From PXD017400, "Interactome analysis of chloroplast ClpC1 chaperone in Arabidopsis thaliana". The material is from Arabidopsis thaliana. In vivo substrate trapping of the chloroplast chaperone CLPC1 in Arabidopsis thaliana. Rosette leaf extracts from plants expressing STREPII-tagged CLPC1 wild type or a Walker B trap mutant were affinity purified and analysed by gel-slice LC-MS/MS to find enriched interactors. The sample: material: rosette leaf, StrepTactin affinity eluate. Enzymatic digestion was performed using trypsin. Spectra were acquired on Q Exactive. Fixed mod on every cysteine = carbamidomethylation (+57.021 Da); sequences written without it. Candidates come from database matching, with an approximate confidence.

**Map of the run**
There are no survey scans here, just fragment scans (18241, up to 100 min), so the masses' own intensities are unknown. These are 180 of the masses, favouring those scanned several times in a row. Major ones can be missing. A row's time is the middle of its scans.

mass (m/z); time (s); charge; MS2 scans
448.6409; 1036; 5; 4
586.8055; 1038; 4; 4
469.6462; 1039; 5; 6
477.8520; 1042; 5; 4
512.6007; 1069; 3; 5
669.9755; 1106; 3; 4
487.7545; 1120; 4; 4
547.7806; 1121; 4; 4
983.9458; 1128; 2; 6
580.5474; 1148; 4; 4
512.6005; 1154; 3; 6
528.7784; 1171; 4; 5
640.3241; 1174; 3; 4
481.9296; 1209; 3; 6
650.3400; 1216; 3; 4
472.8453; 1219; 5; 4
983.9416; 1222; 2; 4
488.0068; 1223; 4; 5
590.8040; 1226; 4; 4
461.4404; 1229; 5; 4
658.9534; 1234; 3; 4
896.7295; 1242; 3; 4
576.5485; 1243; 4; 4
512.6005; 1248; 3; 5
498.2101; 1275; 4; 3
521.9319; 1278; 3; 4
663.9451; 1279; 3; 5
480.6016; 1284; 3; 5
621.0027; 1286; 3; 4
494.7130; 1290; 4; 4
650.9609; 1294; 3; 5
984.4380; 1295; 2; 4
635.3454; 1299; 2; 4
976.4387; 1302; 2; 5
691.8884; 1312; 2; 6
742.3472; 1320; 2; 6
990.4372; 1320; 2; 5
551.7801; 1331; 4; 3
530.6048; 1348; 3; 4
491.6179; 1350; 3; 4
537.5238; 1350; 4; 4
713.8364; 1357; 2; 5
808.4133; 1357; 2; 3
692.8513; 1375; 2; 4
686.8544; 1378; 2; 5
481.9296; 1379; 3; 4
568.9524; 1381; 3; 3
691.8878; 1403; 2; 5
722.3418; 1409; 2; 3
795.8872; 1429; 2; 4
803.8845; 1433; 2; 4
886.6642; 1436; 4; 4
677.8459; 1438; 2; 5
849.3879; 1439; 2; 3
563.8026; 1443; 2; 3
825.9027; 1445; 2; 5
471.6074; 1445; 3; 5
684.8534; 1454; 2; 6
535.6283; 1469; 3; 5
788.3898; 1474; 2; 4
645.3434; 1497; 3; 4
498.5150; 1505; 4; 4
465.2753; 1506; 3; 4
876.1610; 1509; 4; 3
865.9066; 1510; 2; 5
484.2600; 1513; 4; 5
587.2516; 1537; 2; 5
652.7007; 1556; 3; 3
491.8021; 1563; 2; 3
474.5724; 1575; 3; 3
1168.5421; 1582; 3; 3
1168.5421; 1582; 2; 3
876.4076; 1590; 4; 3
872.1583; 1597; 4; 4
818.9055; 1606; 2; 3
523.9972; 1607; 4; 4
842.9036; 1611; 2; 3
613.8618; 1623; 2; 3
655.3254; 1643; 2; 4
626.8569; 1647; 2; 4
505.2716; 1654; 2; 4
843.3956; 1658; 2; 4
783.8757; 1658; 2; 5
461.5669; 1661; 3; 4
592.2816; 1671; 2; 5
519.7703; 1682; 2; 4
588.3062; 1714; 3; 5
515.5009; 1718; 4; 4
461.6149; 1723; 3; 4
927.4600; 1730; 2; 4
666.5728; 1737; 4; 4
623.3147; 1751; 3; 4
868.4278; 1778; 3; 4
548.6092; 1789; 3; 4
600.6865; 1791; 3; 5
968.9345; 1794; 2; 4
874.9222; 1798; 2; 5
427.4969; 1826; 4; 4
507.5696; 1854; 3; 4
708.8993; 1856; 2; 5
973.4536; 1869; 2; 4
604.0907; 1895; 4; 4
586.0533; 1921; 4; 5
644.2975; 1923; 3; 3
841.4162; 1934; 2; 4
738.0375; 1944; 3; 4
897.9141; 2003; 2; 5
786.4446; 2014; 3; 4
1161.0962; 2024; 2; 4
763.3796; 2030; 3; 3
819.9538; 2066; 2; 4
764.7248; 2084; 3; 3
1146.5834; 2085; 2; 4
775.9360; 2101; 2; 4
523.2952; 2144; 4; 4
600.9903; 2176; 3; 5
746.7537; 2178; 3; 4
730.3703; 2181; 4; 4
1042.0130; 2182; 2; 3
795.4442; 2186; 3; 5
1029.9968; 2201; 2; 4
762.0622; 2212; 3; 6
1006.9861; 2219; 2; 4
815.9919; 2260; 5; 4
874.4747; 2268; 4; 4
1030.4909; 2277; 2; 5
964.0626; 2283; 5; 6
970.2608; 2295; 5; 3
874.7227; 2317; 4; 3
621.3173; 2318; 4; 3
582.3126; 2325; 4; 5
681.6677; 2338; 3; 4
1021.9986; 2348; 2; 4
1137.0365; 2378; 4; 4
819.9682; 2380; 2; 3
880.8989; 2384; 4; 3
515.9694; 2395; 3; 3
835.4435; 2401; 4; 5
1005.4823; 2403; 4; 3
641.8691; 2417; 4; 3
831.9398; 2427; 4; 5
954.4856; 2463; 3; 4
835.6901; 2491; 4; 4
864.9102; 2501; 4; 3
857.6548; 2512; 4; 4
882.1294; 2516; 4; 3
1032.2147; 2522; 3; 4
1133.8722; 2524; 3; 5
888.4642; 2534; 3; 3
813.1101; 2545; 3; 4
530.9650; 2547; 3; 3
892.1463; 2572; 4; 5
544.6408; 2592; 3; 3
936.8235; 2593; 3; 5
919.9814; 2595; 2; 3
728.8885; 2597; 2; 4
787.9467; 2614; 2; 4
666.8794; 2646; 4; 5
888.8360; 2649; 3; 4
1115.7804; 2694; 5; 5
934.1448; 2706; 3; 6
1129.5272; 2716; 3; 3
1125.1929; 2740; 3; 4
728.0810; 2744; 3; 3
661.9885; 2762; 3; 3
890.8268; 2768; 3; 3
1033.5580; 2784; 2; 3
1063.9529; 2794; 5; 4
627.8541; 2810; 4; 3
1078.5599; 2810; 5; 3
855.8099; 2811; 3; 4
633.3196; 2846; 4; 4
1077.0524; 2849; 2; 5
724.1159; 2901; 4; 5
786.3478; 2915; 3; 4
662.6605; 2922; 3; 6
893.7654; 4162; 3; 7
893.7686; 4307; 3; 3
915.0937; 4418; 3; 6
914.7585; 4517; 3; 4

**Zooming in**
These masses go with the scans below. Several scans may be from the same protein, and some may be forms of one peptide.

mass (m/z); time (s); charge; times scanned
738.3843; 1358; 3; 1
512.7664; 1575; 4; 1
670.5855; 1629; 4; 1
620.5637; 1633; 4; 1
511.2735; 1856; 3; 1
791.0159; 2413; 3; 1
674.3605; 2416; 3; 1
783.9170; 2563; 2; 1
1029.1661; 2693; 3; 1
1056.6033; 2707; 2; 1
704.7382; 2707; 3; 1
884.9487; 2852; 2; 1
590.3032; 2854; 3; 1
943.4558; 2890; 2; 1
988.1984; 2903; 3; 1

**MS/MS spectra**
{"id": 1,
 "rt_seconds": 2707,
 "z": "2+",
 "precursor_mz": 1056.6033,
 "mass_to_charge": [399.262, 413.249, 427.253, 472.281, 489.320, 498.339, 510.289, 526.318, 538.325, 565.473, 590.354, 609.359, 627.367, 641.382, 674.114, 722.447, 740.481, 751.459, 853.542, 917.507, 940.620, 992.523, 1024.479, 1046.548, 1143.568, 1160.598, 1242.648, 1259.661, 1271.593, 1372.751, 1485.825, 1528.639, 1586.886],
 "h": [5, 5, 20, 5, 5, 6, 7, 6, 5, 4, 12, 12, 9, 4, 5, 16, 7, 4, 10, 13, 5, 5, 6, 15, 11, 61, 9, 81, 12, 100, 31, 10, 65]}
Matched peaks: {"y12": 1372.751, "y11": 1259.661, "y14": 1586.886, "y10": 1160.598, "y13": 1485.825, "b4": 427.253, "b7-H2O": 722.447, "y9": 1046.548, "y8": 917.507, "y5": 590.354, "b6-H2O": 609.359, "y10-NH3": 1143.568, "b8": 853.542, "b6": 627.367, "y11-NH3": 1242.648, "b5": 526.318, "y4-NH3": 472.281, "a4": 399.262}
Possible peptides: {"ALELVTLLVNENNVTQLTK": 0.99}
Protein: AP-1 complex subunit gamma-1 (GAMMA-ADR, Q84K16)

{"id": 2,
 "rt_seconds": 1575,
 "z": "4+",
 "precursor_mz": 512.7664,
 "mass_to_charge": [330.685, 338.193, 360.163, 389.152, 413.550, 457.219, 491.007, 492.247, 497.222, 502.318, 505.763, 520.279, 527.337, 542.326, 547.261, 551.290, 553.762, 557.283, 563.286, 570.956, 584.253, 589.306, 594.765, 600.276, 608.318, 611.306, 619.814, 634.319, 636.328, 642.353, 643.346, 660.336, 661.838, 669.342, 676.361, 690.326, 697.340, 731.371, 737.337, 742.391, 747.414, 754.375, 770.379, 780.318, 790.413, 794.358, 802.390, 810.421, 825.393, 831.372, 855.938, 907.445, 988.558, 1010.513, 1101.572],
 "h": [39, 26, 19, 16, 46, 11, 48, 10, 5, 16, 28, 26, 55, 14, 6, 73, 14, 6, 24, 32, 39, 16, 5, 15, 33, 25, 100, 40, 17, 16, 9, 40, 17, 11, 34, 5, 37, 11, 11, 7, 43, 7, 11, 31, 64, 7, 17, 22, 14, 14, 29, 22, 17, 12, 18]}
Matched peaks: {"y11²⁺": 619.814, "y10²⁺": 551.290, "y14²⁺": 790.413, "y17⁴⁺": 491.007, "y11³⁺": 413.550, "b5": 584.253, "b6": 697.340, "y12²⁺": 676.361, "y15³⁺": 570.956, "y15²⁺": 855.938, "y11-NH3²⁺": 611.306, "b7": 810.421, "LMD internal": 360.163, "y10": 1101.572, "b14²⁺": 802.390, "a6": 669.342, "HLMD internal": 497.222}
Possible peptides: {"SHLMDLLHAQREN[+0.9840]GIQGK": 0.85}
Protein: DEAD-box ATP-dependent RNA helicase 37 (RH37, Q84W89)

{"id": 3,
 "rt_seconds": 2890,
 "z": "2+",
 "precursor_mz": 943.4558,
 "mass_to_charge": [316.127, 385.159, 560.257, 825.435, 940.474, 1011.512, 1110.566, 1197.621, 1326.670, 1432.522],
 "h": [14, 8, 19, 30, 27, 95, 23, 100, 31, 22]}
Matched peaks: {"y11": 1197.621, "y9": 1011.512, "y12": 1326.670, "y7": 825.435, "y8": 940.474, "y10": 1110.566, "b4": 560.257, "WE internal": 316.127}
Possible peptides: {"[-17.0265]-QYVWESVADSSSYLIR": 0.90}
Protein: Heat shock protein 90-5, chloroplastic (HSP90-5, Q9SIF2)

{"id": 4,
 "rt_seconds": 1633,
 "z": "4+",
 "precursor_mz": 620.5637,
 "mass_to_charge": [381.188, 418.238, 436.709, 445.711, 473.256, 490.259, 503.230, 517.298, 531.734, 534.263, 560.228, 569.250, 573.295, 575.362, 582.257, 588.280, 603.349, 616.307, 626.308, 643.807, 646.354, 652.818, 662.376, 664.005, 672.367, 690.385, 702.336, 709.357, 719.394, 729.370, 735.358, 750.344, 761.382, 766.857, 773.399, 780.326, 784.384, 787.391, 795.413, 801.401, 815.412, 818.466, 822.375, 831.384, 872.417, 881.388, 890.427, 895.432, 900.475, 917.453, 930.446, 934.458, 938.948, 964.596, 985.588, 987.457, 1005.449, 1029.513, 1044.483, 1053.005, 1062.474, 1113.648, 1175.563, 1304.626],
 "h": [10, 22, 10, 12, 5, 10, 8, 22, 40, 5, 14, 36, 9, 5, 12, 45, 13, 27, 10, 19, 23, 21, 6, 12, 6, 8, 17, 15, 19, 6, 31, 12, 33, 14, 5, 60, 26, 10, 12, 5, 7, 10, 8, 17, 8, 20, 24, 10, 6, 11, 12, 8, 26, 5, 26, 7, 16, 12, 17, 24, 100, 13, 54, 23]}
Matched peaks: {"y9": 1062.474, "y10": 1175.563, "y10²⁺": 588.280, "y9²⁺": 531.734, "y6": 761.382, "y19³⁺": 735.358, "precursor-NH3⁴⁺": 616.307, "y16²⁺": 938.948, "y20³⁺": 784.384, "y18²⁺": 1053.005, "y7": 890.427, "y5": 646.354, "y3": 418.238, "y11-H2O²⁺": 643.807, "y18³⁺": 702.336, "y18-NH3²⁺": 1044.483, "y14²⁺": 831.384, "y8": 1005.449, "y12²⁺": 709.357, "y13²⁺": 766.857, "b5": 603.349, "y7²⁺": 445.711, "y16-NH3²⁺": 930.446, "y17³⁺": 664.005, "b14²⁺": 795.413, "b16²⁺": 917.453, "y15²⁺": 895.432, "y6²⁺": 381.188, "y7-H2O²⁺": 436.709, "b7": 818.466, "y16³⁺": 626.308, "b4": 490.259, "b6": 690.385, "y7-H2O": 872.417, "y8²⁺": 503.230, "y14-H2O²⁺": 822.375, "y8-H2O": 987.457, "b13-NH3²⁺": 729.370, "b6-H2O": 672.367, "b12³⁺": 473.256}
Possible peptides: {"KFVDISKEDLELGDEDEVKDR": 0.99}
Protein: Heat shock protein 90-5, chloroplastic (HSP90-5, Q9SIF2)

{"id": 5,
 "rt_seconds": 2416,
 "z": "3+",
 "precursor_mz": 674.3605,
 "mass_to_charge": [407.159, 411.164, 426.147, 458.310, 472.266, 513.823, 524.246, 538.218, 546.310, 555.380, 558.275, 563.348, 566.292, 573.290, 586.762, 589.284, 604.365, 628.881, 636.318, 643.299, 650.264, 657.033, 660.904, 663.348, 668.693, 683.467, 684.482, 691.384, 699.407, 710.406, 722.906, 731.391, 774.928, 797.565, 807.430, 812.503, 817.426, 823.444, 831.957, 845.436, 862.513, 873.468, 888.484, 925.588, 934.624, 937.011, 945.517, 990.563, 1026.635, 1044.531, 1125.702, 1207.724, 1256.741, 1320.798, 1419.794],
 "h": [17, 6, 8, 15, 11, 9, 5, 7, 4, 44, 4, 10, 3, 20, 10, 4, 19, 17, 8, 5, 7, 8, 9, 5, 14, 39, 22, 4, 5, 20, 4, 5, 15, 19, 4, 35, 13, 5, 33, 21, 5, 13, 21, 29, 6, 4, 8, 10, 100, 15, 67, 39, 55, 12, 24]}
Matched peaks: {"y9": 1026.635, "y10": 1125.702, "y11": 1256.741, "y6": 683.467, "y7": 812.503, "y14²⁺": 831.957, "y8": 925.588, "y12": 1419.794, "y15²⁺": 888.484, "y12²⁺": 710.406, "y11²⁺": 628.881, "NEY internal": 407.159, "y4": 458.310, "y13²⁺": 774.928, "precursor-NH3³⁺": 668.693, "y10²⁺": 563.348, "y9²⁺": 513.823, "y16²⁺": 945.517, "y14-NH3²⁺": 823.444, "y16-NH3²⁺": 937.011}
Possible peptides: {"MNLNEYMVTLEKPLGIR": 0.99}
Protein: Phosphoglucan phosphatase LSF1, chloroplastic (LSF1, F4J117)

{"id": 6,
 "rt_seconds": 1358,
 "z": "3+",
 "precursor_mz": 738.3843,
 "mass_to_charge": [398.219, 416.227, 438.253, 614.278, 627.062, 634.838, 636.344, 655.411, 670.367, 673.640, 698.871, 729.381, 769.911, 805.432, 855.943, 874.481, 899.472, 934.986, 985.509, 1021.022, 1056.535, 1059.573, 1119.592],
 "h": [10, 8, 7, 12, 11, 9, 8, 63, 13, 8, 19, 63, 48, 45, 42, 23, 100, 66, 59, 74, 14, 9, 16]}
Matched peaks: none
Possible peptides: unassigned

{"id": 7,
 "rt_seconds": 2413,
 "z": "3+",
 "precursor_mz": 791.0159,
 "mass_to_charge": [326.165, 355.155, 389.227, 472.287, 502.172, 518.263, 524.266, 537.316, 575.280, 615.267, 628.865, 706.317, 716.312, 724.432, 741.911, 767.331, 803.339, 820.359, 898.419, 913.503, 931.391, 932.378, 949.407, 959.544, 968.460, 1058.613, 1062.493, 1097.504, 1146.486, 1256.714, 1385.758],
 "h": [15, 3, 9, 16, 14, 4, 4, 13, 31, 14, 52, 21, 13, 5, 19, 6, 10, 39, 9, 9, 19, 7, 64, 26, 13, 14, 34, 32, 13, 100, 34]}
Matched peaks: {"y8": 949.407, "y7": 820.359, "y9": 1062.493, "y5": 575.280, "y6": 706.317, "y8-H2O": 931.391, "b4": 502.172, "b5": 615.267, "b10": 1146.486, "b6": 716.312, "b7": 803.339, "b8-H2O": 898.419, "y8-NH3": 932.378, "y4": 518.263}
Possible peptides: {"NEEELTSLDDYIENMGENQK": 0.99}
Protein: Heat shock protein 90-5, chloroplastic (HSP90-5, Q9SIF2)
Likely also present: VPEPTVDETIQILK/2 at m/z 791.44, with y8 959.544, b9 968.460, y9 1058.613, y11 1256.714, y12 1385.758

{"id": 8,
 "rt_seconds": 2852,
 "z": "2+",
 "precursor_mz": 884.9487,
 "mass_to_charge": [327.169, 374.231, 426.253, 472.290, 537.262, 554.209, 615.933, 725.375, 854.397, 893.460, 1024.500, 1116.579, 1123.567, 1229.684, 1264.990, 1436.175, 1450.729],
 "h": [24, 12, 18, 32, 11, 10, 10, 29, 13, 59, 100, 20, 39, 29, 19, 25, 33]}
Matched peaks: {"y9": 1024.500, "y8": 893.460, "y10": 1123.567, "y13²⁺": 725.375, "PTQ internal": 327.169}
Possible peptides: {"AFTPTQVMGMMLSNLK": 0.90}
Protein: Heat shock 70 kDa protein 15 (HSP70-15, F4HQD4) (or a close relative)

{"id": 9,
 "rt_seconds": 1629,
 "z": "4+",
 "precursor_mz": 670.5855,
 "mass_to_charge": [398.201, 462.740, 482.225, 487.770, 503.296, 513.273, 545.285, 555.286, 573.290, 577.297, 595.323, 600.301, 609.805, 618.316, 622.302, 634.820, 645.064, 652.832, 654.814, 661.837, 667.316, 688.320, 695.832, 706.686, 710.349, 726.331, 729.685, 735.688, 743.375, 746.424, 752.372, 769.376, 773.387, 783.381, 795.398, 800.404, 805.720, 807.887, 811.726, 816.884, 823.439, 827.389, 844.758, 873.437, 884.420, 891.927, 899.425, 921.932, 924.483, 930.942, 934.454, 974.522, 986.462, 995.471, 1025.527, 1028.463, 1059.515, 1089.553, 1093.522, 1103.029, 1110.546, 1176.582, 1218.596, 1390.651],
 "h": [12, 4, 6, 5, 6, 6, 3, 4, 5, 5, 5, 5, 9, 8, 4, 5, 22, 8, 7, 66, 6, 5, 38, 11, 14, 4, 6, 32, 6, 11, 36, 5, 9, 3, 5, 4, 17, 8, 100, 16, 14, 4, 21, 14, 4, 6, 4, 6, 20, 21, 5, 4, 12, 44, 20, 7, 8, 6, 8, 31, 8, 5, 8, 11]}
Matched peaks: {"y21³⁺": 811.726, "y17²⁺": 995.471, "y12²⁺": 695.832, "y13²⁺": 752.372, "y19³⁺": 735.688, "y19²⁺": 1103.029, "y22³⁺": 844.758, "y16²⁺": 930.942, "y14²⁺": 816.884, "y15²⁺": 873.437, "y17-H2O²⁺": 986.462, "y12": 1390.651, "y6": 746.424, "y18³⁺": 706.686, "y10²⁺": 609.805, "y20³⁺": 773.387, "y10": 1218.596, "y18²⁺": 1059.515, "y14-H2O²⁺": 807.887, "y5": 618.316, "y4": 503.296, "y11²⁺": 667.316, "y16-H2O²⁺": 921.932, "y9": 1089.553, "y13-H2O²⁺": 743.375, "b10": 1176.582, "y5-H2O": 600.301, "y8²⁺": 487.770, "b8": 934.454, "y8": 974.522, "b19³⁺": 726.331, "y9²⁺": 545.285}
Possible peptides: {"FVDISKEDLELGDEDEVKDREAK": 0.99}
Protein: Heat shock protein 90-5, chloroplastic (HSP90-5, Q9SIF2)

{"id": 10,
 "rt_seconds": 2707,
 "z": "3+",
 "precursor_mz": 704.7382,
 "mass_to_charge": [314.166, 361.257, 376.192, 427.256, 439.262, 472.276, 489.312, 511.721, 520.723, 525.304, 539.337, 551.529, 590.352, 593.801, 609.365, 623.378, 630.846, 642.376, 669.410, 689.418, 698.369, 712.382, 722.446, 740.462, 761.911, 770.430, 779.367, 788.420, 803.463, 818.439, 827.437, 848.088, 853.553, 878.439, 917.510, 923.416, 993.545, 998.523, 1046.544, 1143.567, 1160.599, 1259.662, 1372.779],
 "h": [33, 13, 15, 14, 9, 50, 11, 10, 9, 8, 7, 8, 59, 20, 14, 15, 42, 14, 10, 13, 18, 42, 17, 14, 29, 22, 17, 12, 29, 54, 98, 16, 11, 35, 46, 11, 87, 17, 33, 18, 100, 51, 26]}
The same neutral mass as scan 1, at another charge and at about the same time. Shared peaks include that scan's b4, b8, y5, y8, y9, y10 and y11.
Matched peaks: {"y10": 1160.599, "y5": 590.352, "y11": 1259.662, "y4-NH3": 472.276, "y8": 917.510, "b3": 314.166, "y9": 1046.544, "y7": 803.463, "y10-NH3": 1143.567, "b7-H2O": 722.446, "b7": 740.462, "b4": 427.256, "b6-H2O": 609.365, "y6": 689.418, "b8": 853.553, "y4": 489.312}
Possible peptides: {"ALELVTLLVNENNVTQLTK": 0.99}
Protein: AP-1 complex subunit gamma-1 (GAMMA-ADR, Q84K16)

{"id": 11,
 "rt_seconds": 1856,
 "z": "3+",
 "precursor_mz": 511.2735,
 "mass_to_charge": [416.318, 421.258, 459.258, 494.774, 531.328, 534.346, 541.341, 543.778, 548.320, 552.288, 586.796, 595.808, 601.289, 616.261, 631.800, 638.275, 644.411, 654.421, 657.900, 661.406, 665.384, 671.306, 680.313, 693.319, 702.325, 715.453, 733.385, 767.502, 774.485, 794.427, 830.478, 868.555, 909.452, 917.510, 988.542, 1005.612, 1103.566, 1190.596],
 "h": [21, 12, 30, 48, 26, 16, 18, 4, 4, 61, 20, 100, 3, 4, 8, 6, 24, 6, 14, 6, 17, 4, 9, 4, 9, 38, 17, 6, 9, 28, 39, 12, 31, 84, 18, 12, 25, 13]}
Matched peaks: {"y11²⁺": 595.808, "y8": 917.510, "y10²⁺": 552.288, "y9²⁺": 494.774, "y7": 830.478, "y6": 715.453, "y8²⁺": 459.258, "y4": 531.328, "y10": 1103.566, "y5": 644.411, "y11-H2O²⁺": 586.796, "y9": 988.542, "y11": 1190.596, "b7": 702.325, "y10-NH3²⁺": 543.778}
Possible peptides: {"ELVSN[+0.9840]ASDALDKLR": 0.99}
Protein: Heat shock protein 90-5, chloroplastic (HSP90-5, Q9SIF2)

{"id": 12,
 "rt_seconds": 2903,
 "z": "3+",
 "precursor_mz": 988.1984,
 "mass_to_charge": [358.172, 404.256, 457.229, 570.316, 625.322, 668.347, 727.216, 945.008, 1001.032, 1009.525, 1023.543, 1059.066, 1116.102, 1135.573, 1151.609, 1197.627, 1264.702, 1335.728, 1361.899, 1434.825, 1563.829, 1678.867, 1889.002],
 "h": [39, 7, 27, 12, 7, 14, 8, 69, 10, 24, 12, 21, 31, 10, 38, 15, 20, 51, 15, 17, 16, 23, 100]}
Matched peaks: {"y16": 1889.002, "y16²⁺": 945.008, "y11": 1335.728, "y9": 1151.609, "b4": 457.229, "y17²⁺": 1009.525, "y14": 1678.867, "y18²⁺": 1059.066, "y10": 1264.702, "y13": 1563.829, "y8": 1023.543, "b5": 570.316, "PIDEVA internal": 625.322, "y3": 404.256}
Possible peptides: {"DIEVLYLVEPIDEVAIQNLQTYKEK": 0.99}
Protein: Heat shock protein 90-5, chloroplastic (HSP90-5, Q9SIF2)

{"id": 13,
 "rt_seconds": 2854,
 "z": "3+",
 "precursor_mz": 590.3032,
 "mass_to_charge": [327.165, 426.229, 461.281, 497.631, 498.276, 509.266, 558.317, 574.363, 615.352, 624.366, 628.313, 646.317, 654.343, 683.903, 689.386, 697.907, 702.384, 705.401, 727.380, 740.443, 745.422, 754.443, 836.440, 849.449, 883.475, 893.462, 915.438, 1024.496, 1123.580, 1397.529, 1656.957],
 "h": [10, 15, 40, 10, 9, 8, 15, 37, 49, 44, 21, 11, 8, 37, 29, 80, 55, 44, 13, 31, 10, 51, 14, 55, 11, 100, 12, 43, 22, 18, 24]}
The same neutral mass as scan 8, at another charge and at about the same time. The peaks in common include scan 8's y8, y9 and y10.
Matched peaks: {"y8": 893.462, "y6": 705.401, "y9": 1024.496, "y4": 461.281, "y5": 574.363, "y10": 1123.580, "b6-H2O": 628.313, "y7": 836.440, "b7-H2O": 727.380, "b9-H2O": 915.438, "b6": 646.317}
Possible peptides: {"AFTPTQVMGMMLSNLK": 0.90}
Protein: Heat shock 70 kDa protein 15 (HSP70-15, F4HQD4) (or a close relative)

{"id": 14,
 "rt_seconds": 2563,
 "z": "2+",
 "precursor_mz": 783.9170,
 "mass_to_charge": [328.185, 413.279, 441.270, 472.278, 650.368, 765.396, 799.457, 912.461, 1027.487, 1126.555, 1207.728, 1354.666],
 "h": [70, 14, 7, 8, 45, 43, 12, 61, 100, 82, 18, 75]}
Matched peaks: {"y9": 1027.487, "y10": 1126.555, "y12": 1354.666, "b3": 328.185, "y8": 912.461, "y6": 650.368, "y7": 765.396, "a4": 413.279, "b4": 441.270}
Possible peptides: {"LVDIVDFN[+0.9840]GSFLAR": 0.99}
Protein: NO-associated protein 1, chloroplastic/mitochondrial (NOA1, Q66GP9)

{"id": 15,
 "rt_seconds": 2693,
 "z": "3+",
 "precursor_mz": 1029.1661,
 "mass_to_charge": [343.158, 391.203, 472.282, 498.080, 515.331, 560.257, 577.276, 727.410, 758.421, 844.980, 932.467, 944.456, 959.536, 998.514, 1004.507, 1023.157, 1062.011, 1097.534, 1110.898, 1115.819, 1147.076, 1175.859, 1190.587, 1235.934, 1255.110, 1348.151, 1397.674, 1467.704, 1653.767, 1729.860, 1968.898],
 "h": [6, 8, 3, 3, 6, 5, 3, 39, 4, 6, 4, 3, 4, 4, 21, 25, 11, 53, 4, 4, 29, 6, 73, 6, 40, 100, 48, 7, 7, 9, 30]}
Matched peaks: {"y23²⁺": 1348.151, "y21²⁺": 1190.587, "y19²⁺": 1097.534, "y24²⁺": 1397.674, "y22²⁺": 1255.110, "y6": 727.410, "y20²⁺": 1147.076, "precursor-H2O³⁺": 1023.157, "y17²⁺": 1004.507, "y18²⁺": 1062.011, "y14-NH3": 1729.860, "b3": 391.203, "y4": 515.331, "b4-NH3": 560.257, "b4": 577.276}
Possible peptides: {"QYVWESVADSSSYLIREETDPDNILR": 0.90}
Protein: Heat shock protein 90-5, chloroplastic (HSP90-5, Q9SIF2)

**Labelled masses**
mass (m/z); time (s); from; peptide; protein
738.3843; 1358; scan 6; unlabelled; -
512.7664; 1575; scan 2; SHLMDLLHAQREN[+0.9840]GIQGK; RH37
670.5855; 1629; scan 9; FVDISKEDLELGDEDEVKDREAK; HSP90-5
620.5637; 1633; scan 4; KFVDISKEDLELGDEDEVKDR; HSP90-5
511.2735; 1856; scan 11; ELVSN[+0.9840]ASDALDKLR; HSP90-5
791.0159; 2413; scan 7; NEEELTSLDDYIENMGENQK; HSP90-5
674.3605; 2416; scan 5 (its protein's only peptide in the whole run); MNLNEYMVTLEKPLGIR; LSF1 (rests on one peptide)
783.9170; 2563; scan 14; LVDIVDFN[+0.9840]GSFLAR; NOA1
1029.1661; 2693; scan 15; QYVWESVADSSSYLIREETDPDNILR; HSP90-5
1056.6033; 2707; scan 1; ALELVTLLVNENNVTQLTK; GAMMA-ADR
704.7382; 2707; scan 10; ALELVTLLVNENNVTQLTK; GAMMA-ADR
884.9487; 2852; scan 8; AFTPTQVMGMMLSNLK; HSP70-15 (or a close relative)
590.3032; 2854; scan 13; AFTPTQVMGMMLSNLK; HSP70-15 (or a close relative)
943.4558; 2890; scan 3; [-17.0265]-QYVWESVADSSSYLIR; HSP90-5
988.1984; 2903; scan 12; DIEVLYLVEPIDEVAIQNLQTYKEK; HSP90-5

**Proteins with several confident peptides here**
- Scans 3, 4, 7, 9, 11, 12 and 15: 7 peptides of Heat shock protein 90-5, chloroplastic (HSP90-5, Q9SIF2). These scans cover residues 106-119, 223-248, 513-532 and 558-606 of its 780 residues.